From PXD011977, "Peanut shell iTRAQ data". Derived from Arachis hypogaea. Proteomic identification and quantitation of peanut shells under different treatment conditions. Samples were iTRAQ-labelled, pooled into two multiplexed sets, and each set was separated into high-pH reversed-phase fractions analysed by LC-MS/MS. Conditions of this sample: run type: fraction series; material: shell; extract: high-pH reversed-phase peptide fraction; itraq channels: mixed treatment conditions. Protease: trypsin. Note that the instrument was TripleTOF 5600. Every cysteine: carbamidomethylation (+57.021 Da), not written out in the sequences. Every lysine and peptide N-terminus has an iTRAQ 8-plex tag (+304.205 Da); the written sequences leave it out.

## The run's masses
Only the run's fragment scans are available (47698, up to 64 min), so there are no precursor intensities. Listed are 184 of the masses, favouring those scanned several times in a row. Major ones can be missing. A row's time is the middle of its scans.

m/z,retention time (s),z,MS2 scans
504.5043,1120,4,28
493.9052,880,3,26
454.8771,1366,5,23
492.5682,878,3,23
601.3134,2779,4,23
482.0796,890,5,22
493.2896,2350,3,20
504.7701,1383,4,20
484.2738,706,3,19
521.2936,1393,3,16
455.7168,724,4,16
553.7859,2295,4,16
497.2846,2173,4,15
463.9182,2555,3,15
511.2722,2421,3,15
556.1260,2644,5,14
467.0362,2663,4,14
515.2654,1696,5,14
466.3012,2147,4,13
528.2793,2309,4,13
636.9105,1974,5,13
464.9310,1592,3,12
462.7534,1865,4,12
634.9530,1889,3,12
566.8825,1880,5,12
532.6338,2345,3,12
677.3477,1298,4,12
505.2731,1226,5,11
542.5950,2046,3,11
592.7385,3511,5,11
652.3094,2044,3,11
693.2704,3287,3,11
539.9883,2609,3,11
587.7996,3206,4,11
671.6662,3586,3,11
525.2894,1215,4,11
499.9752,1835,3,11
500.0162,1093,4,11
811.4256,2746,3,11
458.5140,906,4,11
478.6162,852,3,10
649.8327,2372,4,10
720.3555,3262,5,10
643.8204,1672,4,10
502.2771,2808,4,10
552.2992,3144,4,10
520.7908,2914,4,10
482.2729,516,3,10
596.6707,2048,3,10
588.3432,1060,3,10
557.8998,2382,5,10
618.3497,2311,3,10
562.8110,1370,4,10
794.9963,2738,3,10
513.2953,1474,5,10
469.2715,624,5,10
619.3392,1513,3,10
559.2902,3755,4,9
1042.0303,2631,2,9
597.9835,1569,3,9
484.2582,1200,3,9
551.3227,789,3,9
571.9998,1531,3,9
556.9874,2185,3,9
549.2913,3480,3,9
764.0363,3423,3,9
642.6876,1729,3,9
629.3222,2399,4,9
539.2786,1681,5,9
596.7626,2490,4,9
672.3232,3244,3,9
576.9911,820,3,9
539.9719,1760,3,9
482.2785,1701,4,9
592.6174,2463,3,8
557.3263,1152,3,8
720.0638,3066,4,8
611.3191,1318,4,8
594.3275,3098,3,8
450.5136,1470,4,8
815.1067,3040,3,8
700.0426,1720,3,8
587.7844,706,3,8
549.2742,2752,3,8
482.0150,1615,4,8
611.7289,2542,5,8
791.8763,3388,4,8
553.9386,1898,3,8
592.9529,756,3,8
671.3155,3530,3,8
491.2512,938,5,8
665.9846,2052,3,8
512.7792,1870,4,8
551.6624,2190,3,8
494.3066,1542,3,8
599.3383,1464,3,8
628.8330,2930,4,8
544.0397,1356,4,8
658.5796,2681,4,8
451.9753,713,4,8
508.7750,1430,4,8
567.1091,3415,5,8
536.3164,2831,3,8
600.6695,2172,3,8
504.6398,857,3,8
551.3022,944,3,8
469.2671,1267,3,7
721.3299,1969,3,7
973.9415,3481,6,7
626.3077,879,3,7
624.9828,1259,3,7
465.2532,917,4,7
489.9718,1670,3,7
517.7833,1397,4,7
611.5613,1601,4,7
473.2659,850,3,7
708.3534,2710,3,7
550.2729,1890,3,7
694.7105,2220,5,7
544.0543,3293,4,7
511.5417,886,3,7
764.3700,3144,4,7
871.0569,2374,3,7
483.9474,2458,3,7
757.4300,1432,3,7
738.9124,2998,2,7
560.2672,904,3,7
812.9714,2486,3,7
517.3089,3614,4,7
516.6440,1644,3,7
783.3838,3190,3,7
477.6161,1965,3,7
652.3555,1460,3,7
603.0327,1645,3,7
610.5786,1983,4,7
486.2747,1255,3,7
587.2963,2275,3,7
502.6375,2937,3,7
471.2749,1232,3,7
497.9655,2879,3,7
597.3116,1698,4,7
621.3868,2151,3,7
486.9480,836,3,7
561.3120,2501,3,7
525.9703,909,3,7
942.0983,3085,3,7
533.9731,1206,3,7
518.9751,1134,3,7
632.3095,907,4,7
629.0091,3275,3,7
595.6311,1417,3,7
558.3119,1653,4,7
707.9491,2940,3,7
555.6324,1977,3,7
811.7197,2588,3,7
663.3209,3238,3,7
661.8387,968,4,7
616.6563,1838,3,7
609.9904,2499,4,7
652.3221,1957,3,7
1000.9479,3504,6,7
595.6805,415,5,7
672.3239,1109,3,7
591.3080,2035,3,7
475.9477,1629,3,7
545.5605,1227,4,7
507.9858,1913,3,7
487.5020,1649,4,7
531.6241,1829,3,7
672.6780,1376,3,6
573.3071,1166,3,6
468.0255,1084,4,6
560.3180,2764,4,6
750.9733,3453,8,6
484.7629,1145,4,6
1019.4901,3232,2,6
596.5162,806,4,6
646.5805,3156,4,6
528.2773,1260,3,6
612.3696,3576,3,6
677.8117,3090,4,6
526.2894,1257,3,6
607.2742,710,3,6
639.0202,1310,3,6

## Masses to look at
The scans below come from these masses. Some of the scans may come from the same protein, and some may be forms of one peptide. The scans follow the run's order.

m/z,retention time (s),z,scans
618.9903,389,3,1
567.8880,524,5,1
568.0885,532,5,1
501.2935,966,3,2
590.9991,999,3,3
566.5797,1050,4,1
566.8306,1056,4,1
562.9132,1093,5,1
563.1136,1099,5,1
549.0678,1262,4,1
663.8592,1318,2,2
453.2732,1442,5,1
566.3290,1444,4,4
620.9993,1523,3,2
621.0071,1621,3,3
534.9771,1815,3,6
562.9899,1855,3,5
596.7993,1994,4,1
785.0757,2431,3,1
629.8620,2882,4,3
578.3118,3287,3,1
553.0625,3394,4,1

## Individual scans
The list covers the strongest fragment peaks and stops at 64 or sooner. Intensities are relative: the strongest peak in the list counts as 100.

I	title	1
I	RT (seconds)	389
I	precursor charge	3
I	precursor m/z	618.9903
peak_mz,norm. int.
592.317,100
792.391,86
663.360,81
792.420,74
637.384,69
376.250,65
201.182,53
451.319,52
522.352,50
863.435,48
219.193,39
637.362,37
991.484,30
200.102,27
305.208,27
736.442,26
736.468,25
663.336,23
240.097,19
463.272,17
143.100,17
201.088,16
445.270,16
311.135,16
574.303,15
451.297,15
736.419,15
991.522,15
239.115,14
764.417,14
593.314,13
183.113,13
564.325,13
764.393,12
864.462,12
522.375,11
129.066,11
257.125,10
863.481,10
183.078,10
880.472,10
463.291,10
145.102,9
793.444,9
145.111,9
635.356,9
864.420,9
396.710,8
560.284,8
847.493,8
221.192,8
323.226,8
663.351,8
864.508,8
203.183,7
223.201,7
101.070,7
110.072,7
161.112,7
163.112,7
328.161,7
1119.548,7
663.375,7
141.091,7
Matched peaks:
y1: 451.319
y2: 522.352
y3: 637.384
y4: 736.442
y5: 864.508
b1: 376.250
b2: 463.291
b3: 592.317
b4: 663.360
b5: 792.391
b6: 863.435
b7: 991.484
b8: 1119.548
y5-NH3: 847.493
b2-H2O: 445.270
b3-H2O: 574.303
a3: 564.325
a4: 635.356
int. EA-H2O: 183.078
int. AQ: 200.102
int. EA: 201.088
int. QQ: 257.125
int. AQQ: 328.161
immonium Q: 101.070
tag ion: 305.208
b3+i: 593.314
First choice: ASEAEAQQVDAK (99%)

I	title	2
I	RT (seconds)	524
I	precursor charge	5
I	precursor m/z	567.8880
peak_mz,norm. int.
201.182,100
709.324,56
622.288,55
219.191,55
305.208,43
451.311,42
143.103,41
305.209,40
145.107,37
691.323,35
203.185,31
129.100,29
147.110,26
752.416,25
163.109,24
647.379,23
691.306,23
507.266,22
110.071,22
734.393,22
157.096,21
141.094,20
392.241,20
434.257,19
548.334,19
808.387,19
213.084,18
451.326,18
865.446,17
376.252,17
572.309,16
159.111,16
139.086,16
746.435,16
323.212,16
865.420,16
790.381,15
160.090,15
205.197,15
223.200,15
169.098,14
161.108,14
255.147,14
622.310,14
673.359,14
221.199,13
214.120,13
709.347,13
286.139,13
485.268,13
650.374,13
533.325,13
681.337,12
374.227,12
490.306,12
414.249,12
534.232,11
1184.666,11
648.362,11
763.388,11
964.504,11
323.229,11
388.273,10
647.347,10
Matched peaks:
y1: 451.311
y4: 752.416
y5: 1184.666
y6^2: 650.374
b1: 392.241
b2: 507.266
b3: 622.288
b4: 709.324
b5: 808.387
b6: 865.420
b7: 964.504
y2-H2O: 548.334
y4-H2O: 734.393
b4-H2O: 691.323
b5-H2O: 790.381
a4: 681.337
int. GVE: 286.139
tag ion: 305.209
First choice: SDDSVGVETENVDKGEDK (99%)

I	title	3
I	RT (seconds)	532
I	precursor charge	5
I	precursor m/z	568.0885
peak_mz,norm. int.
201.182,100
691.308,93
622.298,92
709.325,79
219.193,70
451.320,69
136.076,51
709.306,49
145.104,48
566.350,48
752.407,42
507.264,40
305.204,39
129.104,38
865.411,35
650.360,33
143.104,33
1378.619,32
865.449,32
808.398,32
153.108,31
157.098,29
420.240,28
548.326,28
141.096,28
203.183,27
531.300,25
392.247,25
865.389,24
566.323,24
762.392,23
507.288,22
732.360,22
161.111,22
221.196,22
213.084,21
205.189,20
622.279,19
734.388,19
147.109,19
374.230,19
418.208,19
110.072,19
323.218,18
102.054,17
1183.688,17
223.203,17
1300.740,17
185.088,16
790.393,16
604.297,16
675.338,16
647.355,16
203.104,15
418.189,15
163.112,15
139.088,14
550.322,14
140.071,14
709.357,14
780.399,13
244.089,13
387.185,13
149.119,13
Matched peaks:
y1: 451.320
y2: 566.350
y4: 752.407
y6^2: 650.360
b1: 392.247
b2: 507.264
b3: 622.298
b4: 709.325
b5: 808.398
b6: 865.411
y2-H2O: 548.326
y4-H2O: 734.388
b3-H2O: 604.297
b4-H2O: 691.308
b5-H2O: 790.393
a5: 780.399
int. GVET: 387.185
immonium E: 102.054
First choice: SDDSVGVETENVDKGEDK isolated at M+1 (80%) / SDDSVGVETEN[+0.9840]VDKGEDK (10%)
A deamidated peptide is hard to tell from a heavier isotope of the unmodified one.

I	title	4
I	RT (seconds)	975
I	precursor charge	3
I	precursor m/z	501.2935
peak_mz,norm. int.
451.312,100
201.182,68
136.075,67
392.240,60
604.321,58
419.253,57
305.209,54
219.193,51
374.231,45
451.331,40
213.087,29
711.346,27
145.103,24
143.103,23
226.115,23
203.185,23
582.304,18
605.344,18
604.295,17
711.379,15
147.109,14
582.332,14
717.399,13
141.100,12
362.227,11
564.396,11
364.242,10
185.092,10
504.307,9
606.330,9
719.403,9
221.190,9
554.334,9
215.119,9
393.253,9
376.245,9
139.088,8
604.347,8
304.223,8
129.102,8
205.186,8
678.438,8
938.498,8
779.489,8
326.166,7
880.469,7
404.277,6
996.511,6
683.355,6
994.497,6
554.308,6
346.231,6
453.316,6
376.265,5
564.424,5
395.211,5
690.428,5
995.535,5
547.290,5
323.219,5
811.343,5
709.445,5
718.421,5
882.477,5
Matched peaks:
y1: 451.312
y2: 564.396
y3: 678.438
b1: 419.253
b2: 582.304
b3: 711.346
b5: 938.498
a2: 554.334
a3: 683.355
immonium Y: 136.075
tag ion: 305.209
First choice: NYEINLK (95%)
Probable co-eluting peptide: SPDIYNPQAGSLK (4+, m/z 500.28): b3 604.321, b4 717.399, y5 779.489, b5 880.469, b6 994.497

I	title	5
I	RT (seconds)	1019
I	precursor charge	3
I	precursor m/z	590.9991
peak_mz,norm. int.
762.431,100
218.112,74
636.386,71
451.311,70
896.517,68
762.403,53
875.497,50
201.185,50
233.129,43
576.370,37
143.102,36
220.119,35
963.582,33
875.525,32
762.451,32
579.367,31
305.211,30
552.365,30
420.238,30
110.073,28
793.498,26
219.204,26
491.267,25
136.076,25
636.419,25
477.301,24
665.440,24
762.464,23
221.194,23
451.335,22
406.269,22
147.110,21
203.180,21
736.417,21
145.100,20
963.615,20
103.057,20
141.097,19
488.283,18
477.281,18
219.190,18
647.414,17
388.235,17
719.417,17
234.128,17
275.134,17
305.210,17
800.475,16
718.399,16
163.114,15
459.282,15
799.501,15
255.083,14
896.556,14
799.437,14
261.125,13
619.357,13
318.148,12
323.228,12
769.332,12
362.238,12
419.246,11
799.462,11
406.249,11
Matched peaks:
y1: 451.311
y3: 579.367
y4: 636.386
y5: 799.462
y6: 896.517
b1: 406.269
b2: 477.301
b3: 576.370
b4: 647.414
b5: 762.431
b6: 875.525
y4-NH3: 619.357
b2-H2O: 459.282
int. PYG: 318.148
immonium Y: 136.076
tag ion: 305.211
First choice: TAVADIPYGGAK (99%)

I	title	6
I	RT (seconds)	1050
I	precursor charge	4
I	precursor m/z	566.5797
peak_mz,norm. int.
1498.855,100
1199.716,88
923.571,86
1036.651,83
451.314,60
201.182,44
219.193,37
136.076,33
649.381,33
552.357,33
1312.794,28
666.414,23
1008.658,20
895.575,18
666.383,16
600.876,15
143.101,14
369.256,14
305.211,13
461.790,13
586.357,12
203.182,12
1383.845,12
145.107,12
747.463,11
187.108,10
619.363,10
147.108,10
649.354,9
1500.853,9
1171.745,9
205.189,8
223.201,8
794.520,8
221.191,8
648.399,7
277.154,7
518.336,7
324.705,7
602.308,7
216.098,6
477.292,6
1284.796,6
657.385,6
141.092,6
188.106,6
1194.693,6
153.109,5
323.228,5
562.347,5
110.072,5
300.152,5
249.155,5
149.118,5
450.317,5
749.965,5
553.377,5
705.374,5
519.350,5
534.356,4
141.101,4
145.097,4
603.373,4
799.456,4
Matched peaks:
y1: 451.314
y2: 552.357
y3: 666.414
b1^2: 369.256
b2: 794.520
b3: 923.571
b4: 1036.651
b5: 1199.716
b6: 1312.794
b7: 1383.845
b8: 1498.855
b9^2: 799.456
y2-H2O: 534.356
y3-H2O: 648.399
y3-NH3: 649.381
y3-H2O^2: 324.705
y4-H2O: 747.463
a3: 895.575
a4: 1008.658
a6: 1284.796
int. NT: 216.098
int. IY-CO: 249.155
int. IY: 277.154
int. GEI: 300.152
immonium Y: 136.076
tag ion: 305.211
First choice: KGEIYLADVNTK (99%)

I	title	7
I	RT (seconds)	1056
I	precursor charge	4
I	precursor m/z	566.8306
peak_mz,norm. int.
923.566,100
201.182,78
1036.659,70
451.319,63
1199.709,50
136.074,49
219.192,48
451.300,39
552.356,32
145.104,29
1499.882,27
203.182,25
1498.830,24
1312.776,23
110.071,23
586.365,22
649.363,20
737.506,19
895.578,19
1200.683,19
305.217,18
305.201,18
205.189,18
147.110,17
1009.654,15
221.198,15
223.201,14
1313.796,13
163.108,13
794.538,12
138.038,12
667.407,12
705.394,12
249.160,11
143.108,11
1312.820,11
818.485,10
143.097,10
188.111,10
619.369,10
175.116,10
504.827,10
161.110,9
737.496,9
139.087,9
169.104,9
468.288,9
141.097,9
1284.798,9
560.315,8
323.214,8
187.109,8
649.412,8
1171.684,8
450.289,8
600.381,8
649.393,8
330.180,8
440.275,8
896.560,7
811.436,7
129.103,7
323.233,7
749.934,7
Matched peaks:
y1: 451.319
y2: 552.356
b1: 737.506
b2: 794.538
b3: 923.566
b4: 1036.659
b5: 1199.709
b5^2: 600.381
b6: 1312.820
b8: 1498.830
b8^2: 749.934
y3-NH3: 649.393
a3: 895.578
a6: 1284.798
immonium Y: 136.074
First choice: KGEIYLADVNTK isolated at M+1 (65%) / KGEIYLADVN[+0.9840]TK (20%)
A deamidated peptide is hard to tell from a heavier isotope of the unmodified one.

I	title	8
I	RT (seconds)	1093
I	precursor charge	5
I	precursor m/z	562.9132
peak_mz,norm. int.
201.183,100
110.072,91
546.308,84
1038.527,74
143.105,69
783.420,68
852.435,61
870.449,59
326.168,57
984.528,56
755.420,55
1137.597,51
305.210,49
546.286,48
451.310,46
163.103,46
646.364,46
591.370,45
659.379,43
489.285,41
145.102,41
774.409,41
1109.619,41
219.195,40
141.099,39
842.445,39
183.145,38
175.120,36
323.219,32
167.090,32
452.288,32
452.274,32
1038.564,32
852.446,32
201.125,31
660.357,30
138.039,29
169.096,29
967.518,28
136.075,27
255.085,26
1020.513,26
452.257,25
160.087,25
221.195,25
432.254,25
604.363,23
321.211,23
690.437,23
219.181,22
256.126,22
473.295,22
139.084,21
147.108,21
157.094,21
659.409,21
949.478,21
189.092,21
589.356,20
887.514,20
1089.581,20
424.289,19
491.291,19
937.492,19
Matched peaks:
y1: 175.120
y4: 432.254
y5: 489.285
y6: 546.308
y7: 659.379
y8: 774.409
y9: 887.514
y10: 984.528
b1: 452.274
b2: 589.356
b3: 646.364
b4: 783.420
b5: 870.449
b6: 967.518
b7: 1038.527
b8: 1137.597
b5-H2O: 852.446
b6-H2O: 949.478
b7-H2O: 1020.513
b10-H2O^2: 660.357
a1: 424.289
a4: 755.420
a5: 842.445
a8: 1109.619
int. SPA: 256.126
int. PID: 326.168
int. TGK: 591.370
int. VTGK: 690.437
immonium H: 110.072
tag ion: 305.210
First choice: FHGHSPAVVTGKPIDLGGSLGR (99%)

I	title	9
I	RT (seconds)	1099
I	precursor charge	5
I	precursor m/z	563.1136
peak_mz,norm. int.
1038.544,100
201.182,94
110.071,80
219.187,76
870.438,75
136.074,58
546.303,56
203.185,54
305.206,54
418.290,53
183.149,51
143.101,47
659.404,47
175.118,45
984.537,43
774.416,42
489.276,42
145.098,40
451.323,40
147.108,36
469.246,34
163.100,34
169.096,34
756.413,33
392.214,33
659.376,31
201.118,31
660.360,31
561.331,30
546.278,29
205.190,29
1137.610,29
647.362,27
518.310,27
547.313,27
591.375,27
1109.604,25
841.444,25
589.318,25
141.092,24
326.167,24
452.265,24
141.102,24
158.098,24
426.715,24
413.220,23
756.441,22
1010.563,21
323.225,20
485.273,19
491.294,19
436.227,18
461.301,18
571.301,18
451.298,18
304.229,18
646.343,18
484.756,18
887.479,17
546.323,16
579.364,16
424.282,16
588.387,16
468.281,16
Matched peaks:
y1: 175.118
y5: 489.276
y6: 546.303
y7: 659.376
y8: 774.416
y9: 887.479
y10: 984.537
b1: 452.265
b2: 589.318
b3: 646.343
b4^2: 392.214
b5: 870.438
b7: 1038.544
b8: 1137.610
y1-NH3: 158.098
y8-H2O: 756.413
b5-H2O^2: 426.715
b10-H2O^2: 660.360
b14-NH3^2: 1010.563
a1: 424.282
a2: 561.331
a8: 1109.604
int. PID: 326.167
int. PAVVT: 468.281
int. TGK: 591.375
immonium H: 110.071
tag ion: 305.206
y6+i: 547.313
First choice: FHGHSPAVVTGKPIDLGGSLGR isolated at M+1 (99%)

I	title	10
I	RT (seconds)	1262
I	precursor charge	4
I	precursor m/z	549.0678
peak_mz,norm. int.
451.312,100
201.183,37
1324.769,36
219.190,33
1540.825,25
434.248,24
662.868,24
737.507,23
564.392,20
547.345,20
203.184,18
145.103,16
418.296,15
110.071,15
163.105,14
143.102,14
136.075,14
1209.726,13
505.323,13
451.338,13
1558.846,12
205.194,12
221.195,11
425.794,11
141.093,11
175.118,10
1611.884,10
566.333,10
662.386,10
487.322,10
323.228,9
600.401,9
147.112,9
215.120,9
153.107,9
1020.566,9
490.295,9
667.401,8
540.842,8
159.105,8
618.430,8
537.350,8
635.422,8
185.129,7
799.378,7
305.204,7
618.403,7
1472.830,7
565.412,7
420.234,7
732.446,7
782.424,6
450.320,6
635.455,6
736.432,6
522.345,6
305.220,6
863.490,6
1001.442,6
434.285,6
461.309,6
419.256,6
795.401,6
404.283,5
Matched peaks:
y1: 451.312
y2: 564.392
y3: 635.455
b1: 737.507
b2^2: 425.794
b4^2: 540.842
b5: 1209.726
b6: 1324.769
b6^2: 662.868
b7^2: 736.432
b8: 1558.846
y1-NH3: 434.285
y3-NH3: 618.403
b8-H2O: 1540.825
b9-H2O: 1611.884
b10-NH3^2: 863.490
First choice: KLTEEDFSALK (99%)

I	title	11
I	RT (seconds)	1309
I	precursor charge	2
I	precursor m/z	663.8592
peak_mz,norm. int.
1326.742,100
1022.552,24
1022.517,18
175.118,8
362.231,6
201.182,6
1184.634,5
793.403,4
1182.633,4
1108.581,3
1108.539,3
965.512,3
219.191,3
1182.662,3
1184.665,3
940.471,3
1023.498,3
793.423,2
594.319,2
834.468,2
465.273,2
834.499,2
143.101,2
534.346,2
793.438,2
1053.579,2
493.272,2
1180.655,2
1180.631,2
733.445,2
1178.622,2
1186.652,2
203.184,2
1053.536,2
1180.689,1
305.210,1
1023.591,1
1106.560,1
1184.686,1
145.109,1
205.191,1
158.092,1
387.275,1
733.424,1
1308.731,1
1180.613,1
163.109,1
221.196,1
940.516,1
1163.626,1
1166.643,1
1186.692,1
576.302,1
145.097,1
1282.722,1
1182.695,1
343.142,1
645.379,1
Matched peaks:
y1: 175.118
y3: 387.275
y4: 534.346
y6: 733.445
y7: 834.468
y8: 965.512
b1: 362.231
b2: 493.272
b3: 594.319
b5: 793.423
b6: 940.471
b7: 1053.579
y1-NH3: 158.092
y5-NH3: 645.379
b3-H2O: 576.302
a2: 465.273
prec: 1326.742
tag ion: 305.210
First choice: GMTAQFLVR (99%)

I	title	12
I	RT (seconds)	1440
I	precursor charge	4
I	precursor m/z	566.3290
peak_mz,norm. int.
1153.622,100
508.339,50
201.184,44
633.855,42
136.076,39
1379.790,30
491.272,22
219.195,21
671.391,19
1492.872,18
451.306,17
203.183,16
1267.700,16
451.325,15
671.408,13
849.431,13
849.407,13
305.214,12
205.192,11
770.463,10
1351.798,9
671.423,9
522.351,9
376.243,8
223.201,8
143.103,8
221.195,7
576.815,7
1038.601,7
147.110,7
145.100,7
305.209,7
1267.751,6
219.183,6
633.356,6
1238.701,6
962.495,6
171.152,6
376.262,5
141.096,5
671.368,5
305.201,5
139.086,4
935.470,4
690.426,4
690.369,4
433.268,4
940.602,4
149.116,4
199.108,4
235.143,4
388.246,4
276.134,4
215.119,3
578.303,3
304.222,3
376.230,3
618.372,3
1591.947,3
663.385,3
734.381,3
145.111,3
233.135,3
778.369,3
Matched peaks:
y1: 451.325
y2: 508.339
y3: 671.408
y4: 770.463
b1: 376.243
b2: 491.272
b4: 1038.601
b5: 1153.622
b6^2: 633.855
b7: 1379.790
b8: 1492.872
b9: 1591.947
a7: 1351.798
immonium Y: 136.076
tag ion: 305.209
First choice: ADKDDLILVYGK (99%)

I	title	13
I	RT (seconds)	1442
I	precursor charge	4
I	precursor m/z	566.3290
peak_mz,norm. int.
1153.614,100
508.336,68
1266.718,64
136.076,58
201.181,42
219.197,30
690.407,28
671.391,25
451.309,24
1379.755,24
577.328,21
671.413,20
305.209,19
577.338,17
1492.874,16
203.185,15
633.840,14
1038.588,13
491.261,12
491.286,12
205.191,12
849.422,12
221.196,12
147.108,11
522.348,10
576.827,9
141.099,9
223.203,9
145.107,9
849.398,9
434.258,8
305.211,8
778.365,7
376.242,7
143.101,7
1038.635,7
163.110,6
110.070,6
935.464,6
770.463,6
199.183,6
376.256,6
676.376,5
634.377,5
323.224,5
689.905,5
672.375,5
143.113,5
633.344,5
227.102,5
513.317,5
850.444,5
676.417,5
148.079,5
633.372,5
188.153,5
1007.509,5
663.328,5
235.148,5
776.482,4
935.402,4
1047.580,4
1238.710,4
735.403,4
The same precursor as scan 12 and at about the same time. Recurring here: scan 12's b4, b5, b6^2, b8, y2, y3 and y4.
Matched peaks:
y1: 451.309
y2: 508.336
y3: 671.413
y4: 770.463
b1: 376.256
b2: 491.286
b4: 1038.588
b5: 1153.614
b5^2: 577.328
b6: 1266.718
b6^2: 633.840
b7: 1379.755
b7^2: 690.407
b8: 1492.874
a6: 1238.710
immonium Y: 136.076
tag ion: 305.211
First choice: ADKDDLILVYGK (99%)

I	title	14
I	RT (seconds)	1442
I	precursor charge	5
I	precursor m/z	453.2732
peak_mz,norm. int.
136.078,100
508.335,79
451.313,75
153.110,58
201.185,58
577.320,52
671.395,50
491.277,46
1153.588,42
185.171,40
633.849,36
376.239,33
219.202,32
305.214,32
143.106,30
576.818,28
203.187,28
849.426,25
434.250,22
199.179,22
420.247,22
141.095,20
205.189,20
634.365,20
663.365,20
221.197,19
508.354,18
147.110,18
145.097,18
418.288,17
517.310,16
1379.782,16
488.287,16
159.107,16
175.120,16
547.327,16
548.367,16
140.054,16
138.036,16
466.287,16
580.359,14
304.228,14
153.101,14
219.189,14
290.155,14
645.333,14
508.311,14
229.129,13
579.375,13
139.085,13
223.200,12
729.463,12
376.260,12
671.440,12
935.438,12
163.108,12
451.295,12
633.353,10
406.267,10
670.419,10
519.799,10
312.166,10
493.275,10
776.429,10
Same neutral mass as scan 12, in a different charge state and at about the same time. Recurring here: scan 12's b2, b6^2, b7, y1, y2 and y3.
Matched peaks:
y1: 451.313
y2: 508.335
y3: 671.395
y9^2: 670.419
b1: 376.260
b2: 491.277
b4^2: 519.799
b5: 1153.588
b5^2: 577.320
b6^2: 633.849
b7: 1379.782
int. KDDL: 776.429
immonium Y: 136.078
tag ion: 305.214
First choice: ADKDDLILVYGK (99%)

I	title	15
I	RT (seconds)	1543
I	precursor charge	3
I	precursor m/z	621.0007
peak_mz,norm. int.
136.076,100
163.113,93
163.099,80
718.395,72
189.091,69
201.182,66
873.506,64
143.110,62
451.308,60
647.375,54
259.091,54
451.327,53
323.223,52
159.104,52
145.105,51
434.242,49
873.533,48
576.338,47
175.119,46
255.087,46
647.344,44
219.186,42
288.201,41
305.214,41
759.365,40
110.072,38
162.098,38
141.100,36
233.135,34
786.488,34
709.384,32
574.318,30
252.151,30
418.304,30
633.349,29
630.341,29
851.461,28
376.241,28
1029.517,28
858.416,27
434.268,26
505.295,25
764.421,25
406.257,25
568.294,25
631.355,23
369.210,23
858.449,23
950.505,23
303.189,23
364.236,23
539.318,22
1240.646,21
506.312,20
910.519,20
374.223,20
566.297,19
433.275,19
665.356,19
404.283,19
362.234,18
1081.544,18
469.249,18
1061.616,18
Matched peaks:
y1: 175.119
y2: 303.189
y5: 630.341
y6: 759.365
y7: 858.449
b1: 434.268
b2: 505.295
b3: 576.338
b4: 647.375
b5: 718.395
a1: 406.257
tag ion: 305.214
y5+i: 631.355
First choice: EAAAALTAVEAQQQR (99%)

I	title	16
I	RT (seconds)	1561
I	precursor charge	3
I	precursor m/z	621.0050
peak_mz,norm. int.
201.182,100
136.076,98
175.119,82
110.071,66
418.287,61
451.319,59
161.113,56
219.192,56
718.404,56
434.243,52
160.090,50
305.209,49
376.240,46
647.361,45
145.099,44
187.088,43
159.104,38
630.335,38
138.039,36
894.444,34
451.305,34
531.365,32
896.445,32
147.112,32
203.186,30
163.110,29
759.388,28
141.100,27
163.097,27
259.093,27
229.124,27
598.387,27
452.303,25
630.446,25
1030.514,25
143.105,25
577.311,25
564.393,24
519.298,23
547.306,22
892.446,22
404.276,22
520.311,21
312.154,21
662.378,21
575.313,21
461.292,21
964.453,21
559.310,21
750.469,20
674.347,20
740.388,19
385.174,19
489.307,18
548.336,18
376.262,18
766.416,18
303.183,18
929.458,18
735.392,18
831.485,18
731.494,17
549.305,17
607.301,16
Same precursor as scan 15 and at about the same time. Shared peaks include that scan's b4, b5, y1, y2 and y5.
Matched peaks:
y1: 175.119
y2: 303.183
y4: 559.310
y5: 630.335
y6: 759.388
y8: 929.458
y9: 1030.514
b1: 434.243
b4: 647.361
b5: 718.404
b6: 831.485
a3: 548.336
tag ion: 305.209
First choice: EAAAALTAVEAQQQR (99%)

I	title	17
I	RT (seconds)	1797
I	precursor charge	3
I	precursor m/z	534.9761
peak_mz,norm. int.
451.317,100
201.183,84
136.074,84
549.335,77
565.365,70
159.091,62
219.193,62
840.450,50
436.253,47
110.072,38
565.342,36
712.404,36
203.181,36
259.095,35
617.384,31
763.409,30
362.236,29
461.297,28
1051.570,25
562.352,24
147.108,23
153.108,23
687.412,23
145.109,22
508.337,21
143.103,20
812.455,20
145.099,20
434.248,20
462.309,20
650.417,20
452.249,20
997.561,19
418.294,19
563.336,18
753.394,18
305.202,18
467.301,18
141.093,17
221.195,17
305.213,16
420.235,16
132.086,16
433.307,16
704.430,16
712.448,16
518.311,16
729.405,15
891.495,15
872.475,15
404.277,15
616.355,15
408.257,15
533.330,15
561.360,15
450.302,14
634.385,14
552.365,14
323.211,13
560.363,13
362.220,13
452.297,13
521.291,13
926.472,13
Matched peaks:
y1: 451.317
y2: 508.337
y3: 565.365
y4: 712.448
b1: 362.236
b2: 461.297
b3: 560.363
b4: 617.384
b5: 704.430
b6-H2O: 872.475
a2: 433.307
immonium W: 159.091
tag ion: 305.213
b3+i: 561.360
First choice: GVVGSWFGGK isolated at M+1 (98%)

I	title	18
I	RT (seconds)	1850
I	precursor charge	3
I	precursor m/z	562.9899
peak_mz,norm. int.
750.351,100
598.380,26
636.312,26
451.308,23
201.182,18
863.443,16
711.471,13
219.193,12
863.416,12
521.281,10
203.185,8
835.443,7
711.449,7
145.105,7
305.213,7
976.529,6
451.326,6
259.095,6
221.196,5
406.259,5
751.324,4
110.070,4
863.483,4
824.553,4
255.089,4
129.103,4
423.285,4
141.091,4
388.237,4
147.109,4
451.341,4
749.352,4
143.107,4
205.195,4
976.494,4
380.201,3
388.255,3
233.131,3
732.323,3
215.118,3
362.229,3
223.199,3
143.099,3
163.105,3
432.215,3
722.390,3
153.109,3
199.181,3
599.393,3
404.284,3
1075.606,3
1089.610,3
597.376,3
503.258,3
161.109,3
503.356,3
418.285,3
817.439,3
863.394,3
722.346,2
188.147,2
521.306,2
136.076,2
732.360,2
Matched peaks:
y1: 451.326
y2: 598.380
y3: 711.471
y4: 824.553
b1: 406.259
b2: 521.281
b3: 636.312
b4: 750.351
b5: 863.443
b6: 976.529
b7: 1089.610
b4-H2O: 732.360
a5: 835.443
tag ion: 305.213
y2+i: 599.393
First choice: TDDNILLFK (99%)

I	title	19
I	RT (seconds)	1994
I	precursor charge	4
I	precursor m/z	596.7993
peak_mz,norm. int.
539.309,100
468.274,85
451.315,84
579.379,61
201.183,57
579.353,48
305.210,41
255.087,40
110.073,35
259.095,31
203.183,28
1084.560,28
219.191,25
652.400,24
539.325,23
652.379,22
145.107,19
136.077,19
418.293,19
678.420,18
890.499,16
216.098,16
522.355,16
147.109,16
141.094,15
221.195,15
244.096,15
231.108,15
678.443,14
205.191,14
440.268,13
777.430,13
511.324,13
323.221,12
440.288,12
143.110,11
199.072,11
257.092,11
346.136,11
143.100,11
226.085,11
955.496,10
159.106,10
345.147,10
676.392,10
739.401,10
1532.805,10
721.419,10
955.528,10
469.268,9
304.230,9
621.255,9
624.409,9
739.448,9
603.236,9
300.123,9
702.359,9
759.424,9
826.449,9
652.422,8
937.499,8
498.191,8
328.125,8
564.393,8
Matched peaks:
y1: 451.315
y2: 522.355
y3: 579.379
y4: 678.443
b1: 468.274
b2: 539.309
b3: 652.400
b4: 739.448
b5: 826.449
b6: 955.496
b7: 1084.560
b4-H2O: 721.419
b6-H2O: 937.499
a1: 440.288
a2: 511.324
a3: 624.409
immonium Y: 136.077
tag ion: 305.210
First choice: YAISSEEFTNEMVGAK (99%)

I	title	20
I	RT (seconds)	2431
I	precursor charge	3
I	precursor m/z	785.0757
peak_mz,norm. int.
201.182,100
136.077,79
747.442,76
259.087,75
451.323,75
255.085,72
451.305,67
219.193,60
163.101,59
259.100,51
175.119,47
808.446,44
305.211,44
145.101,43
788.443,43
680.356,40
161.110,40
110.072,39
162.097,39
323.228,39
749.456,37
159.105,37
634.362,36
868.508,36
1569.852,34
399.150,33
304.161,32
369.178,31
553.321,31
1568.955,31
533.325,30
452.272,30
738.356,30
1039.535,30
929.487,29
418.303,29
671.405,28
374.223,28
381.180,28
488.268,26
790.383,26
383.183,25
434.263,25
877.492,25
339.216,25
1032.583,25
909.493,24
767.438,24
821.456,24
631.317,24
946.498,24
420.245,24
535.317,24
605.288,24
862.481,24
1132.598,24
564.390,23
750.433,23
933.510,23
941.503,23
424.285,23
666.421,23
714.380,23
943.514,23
Matched peaks:
y1: 175.119
y5: 533.325
y6: 634.362
y7: 747.442
y7^2: 374.223
y9^2: 488.268
y10: 1032.583
b1: 452.272
b2: 553.321
b3: 666.421
b4: 767.438
b5: 868.508
b7: 1132.598
b2-H2O: 535.317
b4-H2O: 749.456
a1: 424.285
immonium Y: 136.077
tag ion: 305.211
First choice: FTITTYTSTGVEITSTGIR isolated at M+1 (99%)

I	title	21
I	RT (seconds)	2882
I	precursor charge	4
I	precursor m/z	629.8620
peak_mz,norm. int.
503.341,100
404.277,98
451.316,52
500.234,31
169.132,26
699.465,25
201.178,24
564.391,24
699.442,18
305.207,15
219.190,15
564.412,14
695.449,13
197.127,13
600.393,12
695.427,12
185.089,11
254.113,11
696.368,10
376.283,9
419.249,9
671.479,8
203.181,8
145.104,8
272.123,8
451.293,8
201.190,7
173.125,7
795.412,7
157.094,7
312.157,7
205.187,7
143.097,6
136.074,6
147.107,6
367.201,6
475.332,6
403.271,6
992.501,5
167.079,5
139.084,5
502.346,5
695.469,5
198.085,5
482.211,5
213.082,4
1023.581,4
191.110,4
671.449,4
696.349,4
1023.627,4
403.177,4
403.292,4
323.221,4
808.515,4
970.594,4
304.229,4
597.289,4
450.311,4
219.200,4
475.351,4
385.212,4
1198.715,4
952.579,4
Matched peaks:
y1: 451.316
y2: 564.412
y3: 695.449
y4: 808.515
y7: 1023.627
b1: 404.277
b2: 503.341
b3: 600.393
b4: 699.465
b7: 970.594
b9: 1198.715
b7-H2O: 952.579
a1: 376.283
a2: 475.351
a4: 671.479
int. VG: 157.094
int. PS-H2O: 167.079
int. VP-CO: 169.132
int. PS: 185.089
int. VP: 197.127
int. DP: 213.082
int. PSS-H2O: 254.113
int. PSS: 272.123
int. DPV: 312.157
int. PSSI: 385.212
int. SSID: 403.177
int. PSSID: 500.234
int. PSSIDP: 597.289
tag ion: 305.207
First choice: VVPVPSSIDPVVGASIMLK (99%)

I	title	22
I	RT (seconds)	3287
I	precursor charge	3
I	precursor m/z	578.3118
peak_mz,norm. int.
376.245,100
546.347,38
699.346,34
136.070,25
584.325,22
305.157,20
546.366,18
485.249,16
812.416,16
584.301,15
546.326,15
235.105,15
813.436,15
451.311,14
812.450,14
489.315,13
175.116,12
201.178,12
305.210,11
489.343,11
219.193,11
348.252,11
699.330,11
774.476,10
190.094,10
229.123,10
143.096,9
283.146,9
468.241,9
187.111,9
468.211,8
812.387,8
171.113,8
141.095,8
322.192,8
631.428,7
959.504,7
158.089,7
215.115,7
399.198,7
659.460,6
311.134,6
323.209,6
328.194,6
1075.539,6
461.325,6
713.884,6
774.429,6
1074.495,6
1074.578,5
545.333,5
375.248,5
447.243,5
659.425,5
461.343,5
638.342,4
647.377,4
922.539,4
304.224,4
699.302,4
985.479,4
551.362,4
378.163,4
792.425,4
Matched peaks:
y1: 175.116
y2: 322.192
y3: 485.249
y4: 584.325
y5: 699.346
y6: 812.416
y7: 959.504
y8: 1074.495
b1: 376.245
b2: 489.343
b3: 546.347
b4: 659.425
b5: 774.476
y1-NH3: 158.089
y2-NH3: 305.157
y3-NH3: 468.211
a1: 348.252
a2: 461.343
int. IG: 171.113
int. YF-CO: 283.146
int. YF: 311.134
int. DVY: 378.163
tag ion: 305.210
First choice: AIGLN[+0.9840]FIDVYFR (85%) / AIGLNFIDVYFR isolated at M+1 (10%)
A deamidated peptide is hard to tell from a heavier isotope of the unmodified one.

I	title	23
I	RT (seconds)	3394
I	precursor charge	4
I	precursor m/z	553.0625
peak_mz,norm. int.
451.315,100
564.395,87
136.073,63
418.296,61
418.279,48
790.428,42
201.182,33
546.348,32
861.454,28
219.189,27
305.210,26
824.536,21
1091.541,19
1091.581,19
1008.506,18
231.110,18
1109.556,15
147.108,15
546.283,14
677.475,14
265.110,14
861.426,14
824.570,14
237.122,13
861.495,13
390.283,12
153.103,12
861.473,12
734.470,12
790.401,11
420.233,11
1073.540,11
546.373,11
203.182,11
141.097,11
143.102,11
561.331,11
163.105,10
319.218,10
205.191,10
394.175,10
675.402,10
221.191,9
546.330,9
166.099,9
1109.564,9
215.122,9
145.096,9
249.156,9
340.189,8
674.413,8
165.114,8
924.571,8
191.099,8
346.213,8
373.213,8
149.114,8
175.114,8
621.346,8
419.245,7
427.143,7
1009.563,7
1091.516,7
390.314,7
Matched peaks:
y1: 451.315
y2: 564.395
y3: 677.475
y4: 824.570
b1: 418.296
b2: 546.348
b3: 675.402
b4: 790.428
b5: 861.454
b6: 1008.506
b7: 1109.564
b7-H2O: 1091.581
a1: 390.314
immonium Y: 136.073
tag ion: 305.210
First choice: LQEDAFTYIFILK (99%)

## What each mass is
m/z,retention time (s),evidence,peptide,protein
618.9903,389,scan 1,ASEAEAQQVDAK,"Succinate dehydrogenase [ubiquinone] iron-sulfur subunit, mitochondrial (A0A444YT04)"
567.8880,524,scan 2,SDDSVGVETENVDKGEDK,Low-temperature-induced 65 kDa protein (A0A445BG34)
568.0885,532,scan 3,SDDSVGVETENVDKGEDK isolated at M+1 (uncertain),Low-temperature-induced 65 kDa protein (A0A445BG34)
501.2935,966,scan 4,NYEINLK,"Succinate dehydrogenase [ubiquinone] iron-sulfur subunit, mitochondrial (A0A444YT04)"
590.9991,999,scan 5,TAVADIPYGGAK,Glutamate dehydrogenase (A0A445ARZ8)
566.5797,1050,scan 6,KGEIYLADVNTK,Mitochondrial outer membrane protein porin (A0A445DP69)
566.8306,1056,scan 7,KGEIYLADVNTK isolated at M+1 (uncertain),Mitochondrial outer membrane protein porin (A0A445DP69)
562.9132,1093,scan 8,FHGHSPAVVTGKPIDLGGSLGR,Glutamate dehydrogenase (A0A445ARZ8)
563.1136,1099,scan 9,FHGHSPAVVTGKPIDLGGSLGR isolated at M+1,Glutamate dehydrogenase (A0A445ARZ8)
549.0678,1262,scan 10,KLTEEDFSALK,Uncharacterized protein (A0A444ZVR5)
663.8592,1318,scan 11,GMTAQFLVR,Probable quinone oxidoreductase (A0A445C0E7)
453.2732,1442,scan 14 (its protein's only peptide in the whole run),ADKDDLILVYGK,ER membrane protein complex subunit 1 (A0A445B4I2) (rests on one peptide)
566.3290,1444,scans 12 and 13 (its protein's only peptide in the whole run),ADKDDLILVYGK,ER membrane protein complex subunit 1 (A0A445B4I2) (rests on one peptide)
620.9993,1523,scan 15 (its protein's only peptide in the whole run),EAAAALTAVEAQQQR,SH3 domain-containing protein (A0A445CDW4) (rests on one peptide)
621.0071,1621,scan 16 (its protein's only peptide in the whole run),EAAAALTAVEAQQQR,SH3 domain-containing protein (A0A445CDW4) (rests on one peptide)
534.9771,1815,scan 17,GVVGSWFGGK isolated at M+1,Low-temperature-induced 65 kDa protein (A0A445BG34)
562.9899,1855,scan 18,TDDNILLFK,Prolyl endopeptidase (A0A444XV98)
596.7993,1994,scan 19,YAISSEEFTNEMVGAK,Uncharacterized protein (A0A444ZVR5)
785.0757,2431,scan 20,FTITTYTSTGVEITSTGIR isolated at M+1,Mitochondrial outer membrane protein porin (A0A445DP69)
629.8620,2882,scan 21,VVPVPSSIDPVVGASIMLK,Probable quinone oxidoreductase (A0A445C0E7)
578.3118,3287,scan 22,AIGLN[+0.9840]FIDVYFR,Probable quinone oxidoreductase (A0A445C0E7)
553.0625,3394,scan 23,LQEDAFTYIFILK,Prolyl endopeptidase (A0A444XV98)

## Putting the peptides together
- Scans 1 and 4: 2 peptides of Succinate dehydrogenase [ubiquinone] iron-sulfur subunit, mitochondrial (Ahy_B06g084911, A0A444YT04). These scans cover residues 28-39 and 66-72 of its 277 residues.
- Scans 2, 3 and 17: 2 peptides of Low-temperature-induced 65 kDa protein (Ahy_A09g042483, A0A445BG34). These scans cover residues 534-551 and 634-643 of its 676 residues.
- Scans 5, 8 and 9: 2 peptides of Glutamate dehydrogenase (Ahy_B01g053515, A0A445ARZ8). These scans cover residues 91-102 and 160-181 of its 411 residues.
- Scans 6, 7 and 20: 2 peptides of Mitochondrial outer membrane protein porin (Ahy_A03g010952, A0A445DP69). These scans cover residues 88-118 of its 335 residues.
- Scans 10 and 19: 2 peptides of Uncharacterized protein (Ahy_B03g062802, A0A444ZVR5). These scans cover residues 1161-1176 and 1226-1236 of its 1479 residues.
- Scans 11, 21 and 22: 3 peptides of Probable quinone oxidoreductase (Ahy_A08g040710, A0A445C0E7). These scans cover residues 88-99 and 157-184 of its 375 residues.
- Scans 18 and 23: 2 peptides of Prolyl endopeptidase (Ahy_B09g099617, A0A444XV98). These scans cover residues 729-737 and 754-766 of its 776 residues.